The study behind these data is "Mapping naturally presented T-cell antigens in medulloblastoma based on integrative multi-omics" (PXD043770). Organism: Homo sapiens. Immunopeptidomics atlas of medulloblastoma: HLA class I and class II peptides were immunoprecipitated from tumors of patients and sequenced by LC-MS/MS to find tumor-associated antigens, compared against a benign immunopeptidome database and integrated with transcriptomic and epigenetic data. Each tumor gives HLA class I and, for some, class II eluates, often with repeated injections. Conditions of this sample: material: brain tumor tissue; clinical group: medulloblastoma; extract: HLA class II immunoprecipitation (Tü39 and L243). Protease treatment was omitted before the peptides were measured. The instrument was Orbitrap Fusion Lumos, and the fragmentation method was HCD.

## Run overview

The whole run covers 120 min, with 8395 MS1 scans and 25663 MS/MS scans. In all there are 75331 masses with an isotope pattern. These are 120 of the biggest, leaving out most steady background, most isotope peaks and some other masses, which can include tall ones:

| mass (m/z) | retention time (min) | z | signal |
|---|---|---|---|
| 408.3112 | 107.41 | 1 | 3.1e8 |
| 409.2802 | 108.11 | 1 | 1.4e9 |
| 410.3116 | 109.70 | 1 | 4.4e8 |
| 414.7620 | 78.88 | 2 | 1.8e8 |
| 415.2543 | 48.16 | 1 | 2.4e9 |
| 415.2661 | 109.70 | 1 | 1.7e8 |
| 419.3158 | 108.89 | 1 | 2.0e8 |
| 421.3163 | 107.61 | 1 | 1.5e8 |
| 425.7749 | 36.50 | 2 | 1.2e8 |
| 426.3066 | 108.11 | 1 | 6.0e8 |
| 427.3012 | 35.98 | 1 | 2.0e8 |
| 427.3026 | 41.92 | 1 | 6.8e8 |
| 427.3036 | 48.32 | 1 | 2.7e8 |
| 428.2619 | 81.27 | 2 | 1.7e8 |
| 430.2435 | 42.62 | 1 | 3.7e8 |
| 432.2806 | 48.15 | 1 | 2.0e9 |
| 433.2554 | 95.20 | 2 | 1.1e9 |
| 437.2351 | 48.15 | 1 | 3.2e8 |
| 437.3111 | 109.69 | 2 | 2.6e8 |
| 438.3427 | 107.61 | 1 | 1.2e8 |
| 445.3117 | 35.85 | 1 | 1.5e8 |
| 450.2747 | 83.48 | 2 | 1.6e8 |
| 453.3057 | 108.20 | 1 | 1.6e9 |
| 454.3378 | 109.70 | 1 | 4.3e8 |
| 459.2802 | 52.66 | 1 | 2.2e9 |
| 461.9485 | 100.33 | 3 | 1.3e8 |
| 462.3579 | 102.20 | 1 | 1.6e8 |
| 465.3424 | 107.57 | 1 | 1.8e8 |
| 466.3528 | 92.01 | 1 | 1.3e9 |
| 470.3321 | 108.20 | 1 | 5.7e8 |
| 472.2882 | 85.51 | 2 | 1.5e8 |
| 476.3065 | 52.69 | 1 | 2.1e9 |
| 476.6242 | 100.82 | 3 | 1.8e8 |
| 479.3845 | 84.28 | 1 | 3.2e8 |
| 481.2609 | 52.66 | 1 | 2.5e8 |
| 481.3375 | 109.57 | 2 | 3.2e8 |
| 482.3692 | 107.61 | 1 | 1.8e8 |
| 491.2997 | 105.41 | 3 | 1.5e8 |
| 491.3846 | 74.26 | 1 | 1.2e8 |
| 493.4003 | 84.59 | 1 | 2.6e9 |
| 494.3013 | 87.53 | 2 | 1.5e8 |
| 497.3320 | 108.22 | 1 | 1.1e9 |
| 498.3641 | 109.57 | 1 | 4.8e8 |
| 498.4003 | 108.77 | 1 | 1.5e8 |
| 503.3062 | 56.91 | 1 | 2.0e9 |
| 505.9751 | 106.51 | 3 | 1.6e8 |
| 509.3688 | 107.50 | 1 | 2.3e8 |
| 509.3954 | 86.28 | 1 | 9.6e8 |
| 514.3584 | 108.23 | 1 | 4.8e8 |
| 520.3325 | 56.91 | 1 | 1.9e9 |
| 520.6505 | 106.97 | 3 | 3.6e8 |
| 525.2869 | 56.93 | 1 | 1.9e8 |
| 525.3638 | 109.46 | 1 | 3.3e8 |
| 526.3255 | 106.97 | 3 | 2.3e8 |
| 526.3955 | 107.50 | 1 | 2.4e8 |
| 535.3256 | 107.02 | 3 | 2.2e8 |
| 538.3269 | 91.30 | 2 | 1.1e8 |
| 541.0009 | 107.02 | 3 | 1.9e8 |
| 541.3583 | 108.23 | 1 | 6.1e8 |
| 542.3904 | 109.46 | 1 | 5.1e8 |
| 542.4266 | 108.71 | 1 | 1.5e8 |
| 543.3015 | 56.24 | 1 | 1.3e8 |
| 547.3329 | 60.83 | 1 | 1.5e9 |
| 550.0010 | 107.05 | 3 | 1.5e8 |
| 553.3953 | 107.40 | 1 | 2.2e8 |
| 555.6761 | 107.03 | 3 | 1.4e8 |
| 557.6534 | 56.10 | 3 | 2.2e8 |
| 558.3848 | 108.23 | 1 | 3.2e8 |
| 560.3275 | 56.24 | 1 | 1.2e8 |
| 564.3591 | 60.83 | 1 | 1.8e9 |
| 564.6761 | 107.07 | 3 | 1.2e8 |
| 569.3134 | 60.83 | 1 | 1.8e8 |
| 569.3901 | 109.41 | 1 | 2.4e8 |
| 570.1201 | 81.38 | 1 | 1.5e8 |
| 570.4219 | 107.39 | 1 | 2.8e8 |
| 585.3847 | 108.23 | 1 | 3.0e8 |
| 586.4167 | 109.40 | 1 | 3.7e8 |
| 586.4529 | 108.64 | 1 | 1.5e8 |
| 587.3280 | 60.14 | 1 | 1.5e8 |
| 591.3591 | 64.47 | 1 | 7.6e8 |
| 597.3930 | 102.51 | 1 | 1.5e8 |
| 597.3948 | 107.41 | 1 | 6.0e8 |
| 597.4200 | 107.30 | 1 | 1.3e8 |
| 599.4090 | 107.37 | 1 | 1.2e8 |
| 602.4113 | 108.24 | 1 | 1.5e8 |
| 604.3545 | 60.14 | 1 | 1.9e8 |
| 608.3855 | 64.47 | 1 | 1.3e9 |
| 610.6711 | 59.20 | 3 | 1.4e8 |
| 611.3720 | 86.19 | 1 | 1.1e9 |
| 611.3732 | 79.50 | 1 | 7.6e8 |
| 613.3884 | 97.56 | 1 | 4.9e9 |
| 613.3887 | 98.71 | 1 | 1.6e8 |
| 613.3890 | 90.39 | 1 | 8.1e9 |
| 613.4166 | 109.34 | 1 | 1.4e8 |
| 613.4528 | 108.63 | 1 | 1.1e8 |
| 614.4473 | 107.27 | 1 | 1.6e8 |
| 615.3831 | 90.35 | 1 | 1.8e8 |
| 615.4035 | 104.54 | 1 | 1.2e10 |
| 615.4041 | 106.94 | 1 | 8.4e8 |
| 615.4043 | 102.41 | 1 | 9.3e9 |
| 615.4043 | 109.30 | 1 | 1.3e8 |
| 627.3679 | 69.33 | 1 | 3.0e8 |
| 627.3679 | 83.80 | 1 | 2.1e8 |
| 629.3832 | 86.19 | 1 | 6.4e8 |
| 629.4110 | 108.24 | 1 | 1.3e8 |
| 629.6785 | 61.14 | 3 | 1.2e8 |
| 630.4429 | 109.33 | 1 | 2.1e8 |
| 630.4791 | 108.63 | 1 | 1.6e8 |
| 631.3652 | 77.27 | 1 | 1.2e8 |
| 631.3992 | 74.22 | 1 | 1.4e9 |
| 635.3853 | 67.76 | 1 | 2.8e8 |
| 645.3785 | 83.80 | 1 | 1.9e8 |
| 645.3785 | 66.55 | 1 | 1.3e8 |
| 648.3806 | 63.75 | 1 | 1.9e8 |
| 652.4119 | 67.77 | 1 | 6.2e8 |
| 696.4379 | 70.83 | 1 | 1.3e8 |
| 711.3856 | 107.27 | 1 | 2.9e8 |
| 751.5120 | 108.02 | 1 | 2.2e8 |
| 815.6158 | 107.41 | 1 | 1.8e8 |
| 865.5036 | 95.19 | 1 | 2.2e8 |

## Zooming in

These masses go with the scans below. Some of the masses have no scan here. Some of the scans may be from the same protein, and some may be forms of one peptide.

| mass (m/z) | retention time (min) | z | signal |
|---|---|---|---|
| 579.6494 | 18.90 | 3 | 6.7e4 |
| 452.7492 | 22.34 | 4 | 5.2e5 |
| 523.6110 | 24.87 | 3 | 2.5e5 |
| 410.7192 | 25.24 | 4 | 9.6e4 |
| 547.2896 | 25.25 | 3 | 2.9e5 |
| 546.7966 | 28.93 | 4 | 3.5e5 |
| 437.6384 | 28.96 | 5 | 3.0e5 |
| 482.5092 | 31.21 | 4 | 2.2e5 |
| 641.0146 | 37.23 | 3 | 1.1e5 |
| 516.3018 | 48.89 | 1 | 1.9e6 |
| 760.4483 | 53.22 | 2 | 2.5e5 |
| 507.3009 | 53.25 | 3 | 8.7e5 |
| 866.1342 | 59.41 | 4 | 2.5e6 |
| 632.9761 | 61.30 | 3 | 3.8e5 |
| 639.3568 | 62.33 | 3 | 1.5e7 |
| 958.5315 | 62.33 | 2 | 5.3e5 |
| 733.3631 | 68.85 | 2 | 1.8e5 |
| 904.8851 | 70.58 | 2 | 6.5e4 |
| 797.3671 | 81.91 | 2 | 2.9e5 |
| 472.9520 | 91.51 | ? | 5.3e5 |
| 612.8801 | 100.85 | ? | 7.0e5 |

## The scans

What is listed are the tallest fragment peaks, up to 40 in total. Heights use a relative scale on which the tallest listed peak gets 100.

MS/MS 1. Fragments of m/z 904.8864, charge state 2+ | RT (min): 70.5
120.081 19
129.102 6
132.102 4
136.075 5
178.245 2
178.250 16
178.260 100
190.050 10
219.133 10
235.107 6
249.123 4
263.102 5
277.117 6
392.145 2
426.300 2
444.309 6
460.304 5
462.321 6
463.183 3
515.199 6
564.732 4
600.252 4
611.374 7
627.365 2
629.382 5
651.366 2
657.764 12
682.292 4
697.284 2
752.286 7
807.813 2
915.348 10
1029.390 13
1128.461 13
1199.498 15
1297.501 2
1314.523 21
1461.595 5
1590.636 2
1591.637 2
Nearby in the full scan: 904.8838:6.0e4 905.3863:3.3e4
Fragment assignments: 120.081 [F immonium], 132.102 [y1], 136.075 [Y immonium], 219.133 [y2], 235.107 [int(AY)], 249.123 [int(FE-CO)], 263.102 [int(DF)], 277.117 [int(FE)], 392.145 [int(DFE)], 463.183 [int(ADFE)], 515.199 [b9++], 564.732 [b10++], 600.252 [b11++], 657.764 [b12++], 752.286 [b7], 915.348 [b8], 1029.390 [b9], 1128.461 [b10], 1199.498 [b11], 1297.501 [b12-NH3], 1314.523 [b12], 1461.595 [b13], 1590.636 [b14], 1591.637 [b14 isotope]
Candidate sequences:
1. DPDDTHAYNVADFESL [very high, 99%]

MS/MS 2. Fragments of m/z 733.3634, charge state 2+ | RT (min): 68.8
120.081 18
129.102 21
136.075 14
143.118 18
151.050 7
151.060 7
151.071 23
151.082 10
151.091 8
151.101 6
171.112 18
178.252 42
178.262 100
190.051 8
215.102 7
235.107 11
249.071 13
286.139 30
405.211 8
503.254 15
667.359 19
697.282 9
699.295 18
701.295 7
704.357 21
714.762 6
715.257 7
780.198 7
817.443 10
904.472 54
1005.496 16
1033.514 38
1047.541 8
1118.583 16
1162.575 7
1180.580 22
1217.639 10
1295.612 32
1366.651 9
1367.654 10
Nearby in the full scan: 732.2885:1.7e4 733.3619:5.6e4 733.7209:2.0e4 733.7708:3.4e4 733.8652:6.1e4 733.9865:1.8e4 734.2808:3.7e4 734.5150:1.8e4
Fragment assignments: 120.081 [F immonium], 143.118 [a2], 171.112 [b2], 215.102 [int(VD)], 249.071 [y2], 286.139 [b3], 503.254 [b9++], 704.357 [y6], 817.443 [y7], 904.472 [y8], 1005.496 [b9], 1033.514 [y9], 1118.583 [b10], 1162.575 [y10-H2O], 1180.580 [y10], 1217.639 [b11], 1295.612 [y11], 1366.651 [y12], 1367.654 [y12 isotope]
Candidate sequences:
1. VADFESLSRIVDD [very high, 99%]

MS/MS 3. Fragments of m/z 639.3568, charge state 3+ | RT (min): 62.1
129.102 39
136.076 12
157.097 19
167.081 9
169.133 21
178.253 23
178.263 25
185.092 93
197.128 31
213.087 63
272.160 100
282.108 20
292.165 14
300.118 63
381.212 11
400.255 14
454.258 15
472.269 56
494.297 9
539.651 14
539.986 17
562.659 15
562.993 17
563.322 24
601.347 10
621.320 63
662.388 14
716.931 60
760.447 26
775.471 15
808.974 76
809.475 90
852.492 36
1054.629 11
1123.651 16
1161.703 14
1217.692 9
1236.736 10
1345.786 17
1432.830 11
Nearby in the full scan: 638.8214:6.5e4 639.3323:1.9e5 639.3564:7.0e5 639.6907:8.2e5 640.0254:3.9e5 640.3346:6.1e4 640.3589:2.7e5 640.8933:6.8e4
Fragment assignments: 136.076 [Y immonium], 157.097 [y2-H2O], 169.133 [int(PV-CO)], 185.092 [a2], 197.128 [int(PV)], 213.087 [b2], 272.160 [y3], 282.108 [b3-H2O], 292.165 [int(YK)], 300.118 [b3], 381.212 [int(PSPV)], 400.255 [y4], 494.297 [int(PSPVL)], 539.651 [y15+++], 539.986 [y15+++ isotope], 563.322 [y5], 662.388 [y6], 716.931 [y13++], 760.447 [y14++], 775.471 [y7], 808.974 [y15++], 809.475 [y15++ isotope], 852.492 [y16++], 1123.651 [y10], 1236.736 [y11]
Candidate sequences:
1. DPSPSPVLGYKIVYKPVG [very high, 99%]

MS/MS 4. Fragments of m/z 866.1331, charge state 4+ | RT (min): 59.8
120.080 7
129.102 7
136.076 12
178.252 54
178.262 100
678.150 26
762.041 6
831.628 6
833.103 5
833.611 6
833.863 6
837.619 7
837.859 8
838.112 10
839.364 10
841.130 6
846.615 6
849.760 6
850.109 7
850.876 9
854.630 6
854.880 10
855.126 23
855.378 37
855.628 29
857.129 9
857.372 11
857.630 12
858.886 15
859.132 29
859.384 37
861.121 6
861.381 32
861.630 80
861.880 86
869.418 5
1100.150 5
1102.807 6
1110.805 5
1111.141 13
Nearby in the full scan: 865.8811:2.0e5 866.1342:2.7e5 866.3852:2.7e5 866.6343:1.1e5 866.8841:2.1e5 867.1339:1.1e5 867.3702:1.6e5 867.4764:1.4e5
Fragment assignments: no assignments
Candidate sequences: not identified

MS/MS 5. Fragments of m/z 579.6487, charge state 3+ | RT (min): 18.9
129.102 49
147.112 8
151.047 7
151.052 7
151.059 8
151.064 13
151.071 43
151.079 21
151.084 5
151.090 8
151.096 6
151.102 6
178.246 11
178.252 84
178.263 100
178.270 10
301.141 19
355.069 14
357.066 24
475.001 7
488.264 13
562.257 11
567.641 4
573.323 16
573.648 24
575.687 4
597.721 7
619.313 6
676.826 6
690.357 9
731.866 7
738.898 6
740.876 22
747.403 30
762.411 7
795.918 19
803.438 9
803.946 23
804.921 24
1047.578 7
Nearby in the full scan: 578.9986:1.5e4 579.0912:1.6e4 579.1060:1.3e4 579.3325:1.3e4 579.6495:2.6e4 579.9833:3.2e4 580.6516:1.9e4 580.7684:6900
Fragment assignments: 129.102 [b2++], 147.112 [y1], 488.264 [y8++], 562.257 [y4], 573.648 [prec-H2O+++], 619.313 [y10++], 676.826 [y11++], 690.357 [y5], 731.866 [y12-H2O++], 740.876 [y12++], 762.411 [b6], 795.918 [b13++], 803.438 [y6], 804.921 [y13++], 1047.578 [b9]
Candidate sequences:
1. KKKDFDTALKHYDK [very high, 99%]

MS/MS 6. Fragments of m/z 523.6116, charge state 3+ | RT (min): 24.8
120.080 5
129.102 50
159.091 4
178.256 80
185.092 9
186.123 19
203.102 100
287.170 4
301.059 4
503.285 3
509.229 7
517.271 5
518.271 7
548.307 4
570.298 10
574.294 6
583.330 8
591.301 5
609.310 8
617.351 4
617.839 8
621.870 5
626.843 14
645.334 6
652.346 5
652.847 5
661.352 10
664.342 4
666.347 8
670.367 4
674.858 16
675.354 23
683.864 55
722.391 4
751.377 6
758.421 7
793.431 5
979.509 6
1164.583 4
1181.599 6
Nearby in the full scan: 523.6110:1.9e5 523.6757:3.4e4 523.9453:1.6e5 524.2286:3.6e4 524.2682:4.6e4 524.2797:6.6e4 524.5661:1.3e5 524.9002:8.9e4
Fragment assignments: 159.091 [W immonium], 185.092 [y2-H2O], 186.123 [b2], 203.102 [y2], 287.170 [b3], 503.285 [b9-H2O++], 574.294 [b5], 583.330 [b11++], 591.301 [y11++], 617.839 [b12-H2O++], 626.843 [b12++], 645.334 [b6], 674.858 [b13-H2O++], 675.354 [b13-NH3++], 683.864 [b13++], 758.421 [b7], 1164.583 [y11-NH3], 1181.599 [y11]
Candidate sequences:
1. GKTTWAIKHAASNPS [very high, 99%]

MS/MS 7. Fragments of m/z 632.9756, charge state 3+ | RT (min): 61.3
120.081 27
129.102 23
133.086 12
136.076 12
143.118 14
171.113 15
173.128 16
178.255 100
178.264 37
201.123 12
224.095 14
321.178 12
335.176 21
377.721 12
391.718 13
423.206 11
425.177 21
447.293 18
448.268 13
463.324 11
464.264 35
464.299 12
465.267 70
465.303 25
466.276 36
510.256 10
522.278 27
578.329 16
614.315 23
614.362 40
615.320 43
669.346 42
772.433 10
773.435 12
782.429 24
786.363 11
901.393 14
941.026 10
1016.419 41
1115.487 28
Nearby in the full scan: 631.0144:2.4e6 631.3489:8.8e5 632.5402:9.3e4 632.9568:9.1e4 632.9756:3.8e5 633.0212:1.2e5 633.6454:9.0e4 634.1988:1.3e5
Fragment assignments: 120.081 [F immonium], 129.102 [y1-H2O], 335.176 [b5++], 391.718 [b6++], 423.206 [b3], 510.256 [y4], 522.278 [b4], 669.346 [b5], 782.429 [b6], 786.363 [y6], 901.393 [y7], 1016.419 [y8], 1115.487 [y9]
Candidate sequences:
1. ERHVFIVDDFESFEK [very high, 99%]

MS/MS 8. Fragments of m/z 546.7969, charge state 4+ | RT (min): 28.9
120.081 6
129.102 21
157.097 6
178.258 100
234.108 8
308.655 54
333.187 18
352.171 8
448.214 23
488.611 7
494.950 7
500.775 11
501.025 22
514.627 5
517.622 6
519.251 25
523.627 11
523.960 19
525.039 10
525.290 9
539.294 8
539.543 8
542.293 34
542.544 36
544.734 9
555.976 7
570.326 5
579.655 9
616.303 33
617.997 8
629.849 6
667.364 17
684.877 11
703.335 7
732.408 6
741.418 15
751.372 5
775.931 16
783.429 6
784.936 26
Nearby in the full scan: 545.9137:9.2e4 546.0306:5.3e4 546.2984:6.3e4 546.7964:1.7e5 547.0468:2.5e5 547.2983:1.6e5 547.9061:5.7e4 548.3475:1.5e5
Fragment assignments: 157.097 [a2], 308.655 [y6++], 333.187 [y3], 352.171 [y7++], 448.214 [y4], 500.775 [y18++++], 501.025 [y18++++ isotope], 519.251 [y5], 523.627 [b14+++], 523.960 [b14+++ isotope], 525.039 [y19++++], 525.290 [y19++++ isotope], 542.293 [prec-H2O++++], 542.544 [prec-NH3++++], 555.976 [b15+++], 579.655 [b16+++], 616.303 [y6], 617.997 [b17+++], 667.364 [y18+++], 684.877 [b12++], 703.335 [y7], 732.408 [y13++], 741.418 [b13++], 775.931 [b14-H2O++], 784.936 [b14++]
Candidate sequences:
1. SPHRAATSYRLKLSPADGTR [high, 90%]

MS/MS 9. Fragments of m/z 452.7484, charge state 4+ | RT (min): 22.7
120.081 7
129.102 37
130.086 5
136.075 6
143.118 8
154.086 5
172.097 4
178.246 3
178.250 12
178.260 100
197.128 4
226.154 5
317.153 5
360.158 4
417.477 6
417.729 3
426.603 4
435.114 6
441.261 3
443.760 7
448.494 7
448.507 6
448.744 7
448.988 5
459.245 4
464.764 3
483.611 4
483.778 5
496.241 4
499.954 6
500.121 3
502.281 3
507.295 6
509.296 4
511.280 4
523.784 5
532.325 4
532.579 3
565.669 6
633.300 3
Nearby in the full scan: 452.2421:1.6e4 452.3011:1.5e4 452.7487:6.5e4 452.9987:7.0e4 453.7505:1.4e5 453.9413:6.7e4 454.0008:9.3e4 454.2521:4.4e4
Against scan 5, this peptide measures about 71.04 Da heavier. Recurring here: that scan's b2++. Moved by the same mass, divided by the ion's charge: scan 5's y4 to 633.300 (y5 here), y8++ to 523.784 (y9++ here).
Fragment assignments: 120.081 [F immonium], 129.102 [b2++], 136.075 [Y immonium], 317.153 [y5++], 448.494 [prec-NH3++++], 448.744 [prec-NH3++++ isotope], 496.241 [y4], 523.784 [y9++], 633.300 [y5]
Candidate sequences:
1. KKKDFDTALKHYDKA [high, 90%]

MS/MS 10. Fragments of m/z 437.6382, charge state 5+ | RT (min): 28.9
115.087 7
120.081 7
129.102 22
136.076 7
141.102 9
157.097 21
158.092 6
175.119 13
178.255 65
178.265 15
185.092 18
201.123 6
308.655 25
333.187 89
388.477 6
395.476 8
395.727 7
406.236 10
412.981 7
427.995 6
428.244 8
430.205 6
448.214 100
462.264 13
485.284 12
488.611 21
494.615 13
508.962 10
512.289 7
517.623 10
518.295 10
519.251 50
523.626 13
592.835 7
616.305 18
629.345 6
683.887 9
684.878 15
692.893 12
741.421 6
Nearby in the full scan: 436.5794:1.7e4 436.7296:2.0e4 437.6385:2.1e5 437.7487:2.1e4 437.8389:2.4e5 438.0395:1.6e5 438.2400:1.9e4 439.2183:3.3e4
Same neutral mass as scan 8, in a different charge state and at about the same time. Recurring here: that scan's b12++, b13++, b14+++, y3, y4, y5, y6 and y6++.
Fragment assignments: 136.076 [Y immonium], 157.097 [a2], 158.092 [y1-NH3], 175.119 [y1], 185.092 [b2], 201.123 [int(LS)], 308.655 [y6++], 333.187 [y3], 430.205 [y4-H2O], 448.214 [y4], 494.615 [b13+++], 519.251 [y5], 523.626 [b14+++], 616.305 [y6], 684.878 [b12++], 741.421 [b13++]
Candidate sequences:
1. SPHRAATSYRLKLSPADGTR [high, 90%]

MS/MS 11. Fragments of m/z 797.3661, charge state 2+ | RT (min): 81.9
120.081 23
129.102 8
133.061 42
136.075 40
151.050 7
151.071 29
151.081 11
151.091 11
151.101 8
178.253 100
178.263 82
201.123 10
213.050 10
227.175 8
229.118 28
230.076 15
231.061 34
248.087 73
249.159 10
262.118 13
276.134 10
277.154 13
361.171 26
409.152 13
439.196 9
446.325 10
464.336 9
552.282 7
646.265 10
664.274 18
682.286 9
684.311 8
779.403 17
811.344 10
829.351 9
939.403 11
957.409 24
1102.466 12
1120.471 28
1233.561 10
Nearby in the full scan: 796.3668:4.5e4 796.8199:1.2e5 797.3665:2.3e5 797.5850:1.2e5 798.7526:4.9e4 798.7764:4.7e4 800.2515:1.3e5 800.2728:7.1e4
Fragment assignments: 120.081 [F immonium], 133.061 [y1], 136.075 [Y immonium], 201.123 [int(ID-CO)], 227.175 [int(II)], 229.118 [int(ID)], 230.076 [y2-H2O], 231.061 [y2-NH3], 248.087 [y2], 249.159 [int(YI-CO)], 262.118 [b3], 276.134 [int(FQ)], 277.154 [int(YI)], 361.171 [y3], 409.152 [b4], 439.196 [int(FQY)], 552.282 [int(FQYI)], 664.274 [b7-H2O], 682.286 [b7], 811.344 [b8-H2O], 829.351 [b8], 939.403 [b9-H2O], 957.409 [b9], 1102.466 [b10-H2O], 1120.471 [b10], 1233.561 [b11]
Candidate sequences:
1. GGFM[Oxidation]TTAFQYIIDN [very high, 99%]

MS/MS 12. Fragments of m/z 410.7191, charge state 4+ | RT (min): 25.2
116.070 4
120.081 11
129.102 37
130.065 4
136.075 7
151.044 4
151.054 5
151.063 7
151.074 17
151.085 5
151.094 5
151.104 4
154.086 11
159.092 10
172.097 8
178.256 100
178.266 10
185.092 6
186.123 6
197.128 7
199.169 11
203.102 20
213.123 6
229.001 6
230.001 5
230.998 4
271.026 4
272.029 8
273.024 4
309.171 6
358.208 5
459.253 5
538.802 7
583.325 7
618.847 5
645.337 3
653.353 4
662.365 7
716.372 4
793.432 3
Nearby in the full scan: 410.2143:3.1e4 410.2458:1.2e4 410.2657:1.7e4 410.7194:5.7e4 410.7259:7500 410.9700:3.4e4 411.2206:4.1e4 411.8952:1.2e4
Compared with scan 6, this peptide measures about 71.03 Da heavier. The peaks in common include that scan's y2. Shifted by that mass, divided by the ion's charge: that scan's b3 to 358.208 (b4 here), b5 to 645.337 (b6 here), b6 to 716.372 (b7 here), b11++ to 618.847 (b12++ here), b12++ to 662.365 (b13++ here).
Fragment assignments: 120.081 [b3-H2O++], 159.092 [W immonium], 185.092 [y2-H2O], 203.102 [y2], 358.208 [b4], 459.253 [b5], 538.802 [b10-H2O++], 583.325 [b11++], 618.847 [b12++], 645.337 [b6], 653.353 [b13-H2O++], 662.365 [b13++], 716.372 [b7]
Candidate sequences:
1. AGKTTWAIKHAASNPS [very high, 99%]

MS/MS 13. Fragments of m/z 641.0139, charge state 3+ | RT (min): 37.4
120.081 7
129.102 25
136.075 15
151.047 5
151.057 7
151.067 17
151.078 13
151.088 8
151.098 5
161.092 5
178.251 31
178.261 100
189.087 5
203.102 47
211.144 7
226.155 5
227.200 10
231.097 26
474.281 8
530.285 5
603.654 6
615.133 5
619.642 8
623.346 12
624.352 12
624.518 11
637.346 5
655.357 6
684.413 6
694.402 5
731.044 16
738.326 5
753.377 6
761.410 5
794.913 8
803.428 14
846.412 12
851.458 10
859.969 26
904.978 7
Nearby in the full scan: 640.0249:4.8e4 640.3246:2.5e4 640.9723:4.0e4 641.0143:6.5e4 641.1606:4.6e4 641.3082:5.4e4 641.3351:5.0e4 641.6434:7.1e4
Fragment assignments: 203.102 [y2], 211.144 [b2], 851.458 [b17-NH3++], 859.969 [b17++]
Candidate sequences:
1. LPAAGKTTWAIKHAASNPS [low, 60%]

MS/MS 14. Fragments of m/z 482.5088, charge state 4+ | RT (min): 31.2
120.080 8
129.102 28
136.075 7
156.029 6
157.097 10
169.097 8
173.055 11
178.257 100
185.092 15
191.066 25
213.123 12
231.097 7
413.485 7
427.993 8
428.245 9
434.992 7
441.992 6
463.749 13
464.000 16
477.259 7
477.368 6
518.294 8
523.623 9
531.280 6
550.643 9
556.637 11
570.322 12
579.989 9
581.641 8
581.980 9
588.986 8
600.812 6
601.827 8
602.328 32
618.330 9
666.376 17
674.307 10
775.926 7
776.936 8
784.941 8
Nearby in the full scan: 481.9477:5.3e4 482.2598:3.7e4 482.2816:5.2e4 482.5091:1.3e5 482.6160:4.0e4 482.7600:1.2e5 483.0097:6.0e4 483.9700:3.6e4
Fragment assignments: 136.075 [Y immonium], 157.097 [a2], 173.055 [y2-H2O], 185.092 [b2], 191.066 [y2], 523.623 [b14+++], 531.280 [b5-H2O], 581.641 [y16+++], 581.980 [y16+++ isotope], 602.328 [b6-H2O], 775.926 [b14-H2O++], 784.941 [b14++]
Candidate sequences:
1. SPHRAATSYRLKLSPADG [low, 45%]

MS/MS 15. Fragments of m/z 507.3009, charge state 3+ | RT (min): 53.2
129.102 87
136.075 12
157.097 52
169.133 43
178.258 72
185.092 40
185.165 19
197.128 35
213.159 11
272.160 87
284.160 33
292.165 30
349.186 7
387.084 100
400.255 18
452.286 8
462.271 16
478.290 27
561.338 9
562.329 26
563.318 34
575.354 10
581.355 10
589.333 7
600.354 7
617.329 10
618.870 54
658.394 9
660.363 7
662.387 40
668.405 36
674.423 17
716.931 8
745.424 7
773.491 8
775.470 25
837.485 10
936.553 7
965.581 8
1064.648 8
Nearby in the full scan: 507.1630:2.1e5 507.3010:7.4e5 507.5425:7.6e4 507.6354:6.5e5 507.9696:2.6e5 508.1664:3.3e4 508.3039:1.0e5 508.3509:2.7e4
Relative to scan 3, this peptide measures about 396.17 Da lighter. The peaks in common include scan 3's y3, y4, y5, y6, y7 and y13++.
Fragment assignments: 136.075 [Y immonium], 157.097 [a2], 169.133 [int(PV-CO)], 185.092 [b2], 185.165 [int(VL-CO)], 197.128 [int(PV)], 213.159 [int(VL)], 272.160 [y3], 284.160 [b3], 292.165 [int(YK)], 349.186 [int(GYK)], 400.255 [y4], 452.286 [y8++], 462.271 [int(LGYK)], 478.290 [y13+++], 562.329 [y10++], 563.318 [y5], 589.333 [a6], 617.329 [b6], 618.870 [y11++], 658.394 [int(PVLGYK)], 662.387 [y6], 668.405 [y12++], 716.931 [y13++], 745.424 [b7], 775.470 [y7]
Candidate sequences:
1. SPVLGYKIVYKPVG [very high, 99%]

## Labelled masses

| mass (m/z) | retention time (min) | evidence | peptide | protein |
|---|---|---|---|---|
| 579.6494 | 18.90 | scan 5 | KKKDFDTALKHYDK | STIP1 |
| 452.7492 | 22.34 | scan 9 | KKKDFDTALKHYDKA | STIP1 |
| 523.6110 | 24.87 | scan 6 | GKTTWAIKHAASNPS | HNRNPUL1 |
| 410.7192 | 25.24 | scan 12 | AGKTTWAIKHAASNPS | HNRNPUL1 |
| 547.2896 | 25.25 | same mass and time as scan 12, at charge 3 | AGKTTWAIKHAASNPS | HNRNPUL1 |
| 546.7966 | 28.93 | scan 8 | SPHRAATSYRLKLSPADGTR | COL12A1 |
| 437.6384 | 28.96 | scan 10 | SPHRAATSYRLKLSPADGTR | COL12A1 |
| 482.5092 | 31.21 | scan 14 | SPHRAATSYRLKLSPADG (only a guess) | COL12A1, if the peptide is right |
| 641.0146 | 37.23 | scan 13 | LPAAGKTTWAIKHAASNPS (uncertain) | HNRNPUL1, if the peptide is right |
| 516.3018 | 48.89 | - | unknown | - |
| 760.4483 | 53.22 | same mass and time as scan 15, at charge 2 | SPVLGYKIVYKPVG | COL12A1 |
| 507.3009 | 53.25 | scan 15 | SPVLGYKIVYKPVG | COL12A1 |
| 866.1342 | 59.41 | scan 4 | unknown | - |
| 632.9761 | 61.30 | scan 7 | ERHVFIVDDFESFEK | COL12A1 |
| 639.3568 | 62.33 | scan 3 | DPSPSPVLGYKIVYKPVG | COL12A1 |
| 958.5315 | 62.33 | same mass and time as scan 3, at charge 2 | DPSPSPVLGYKIVYKPVG | COL12A1 |
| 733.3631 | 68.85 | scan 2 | VADFESLSRIVDD | COL12A1 |
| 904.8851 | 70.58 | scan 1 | DPDDTHAYNVADFESL | COL12A1 |
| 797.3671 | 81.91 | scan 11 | GGFM[Oxidation]TTAFQYIIDN | CTSS |
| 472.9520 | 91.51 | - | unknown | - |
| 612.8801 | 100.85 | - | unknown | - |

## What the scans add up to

- Scans 1, 2, 3, 7, 8, 10 and 15: 6 peptides of Collagen alpha-1(XII) chain (COL12A1, Q99715). These scans cover residues 1349-1370, 2137-2154, 2225-2244 and 2477-2491 of its 3063 residues. Scan 14 may belong here too.
- Scans 5 and 9: 2 peptides of Stress-induced-phosphoprotein 1 (STIP1, P31948). These scans cover residues 237-251 of its 543 residues.
- Scans 6 and 12: 2 peptides of Heterogeneous nuclear ribonucleoprotein U-like protein 1 (HNRNPUL1, Q9BUJ2). These scans cover residues 432-447 of its 856 residues. Scan 13 may belong here too.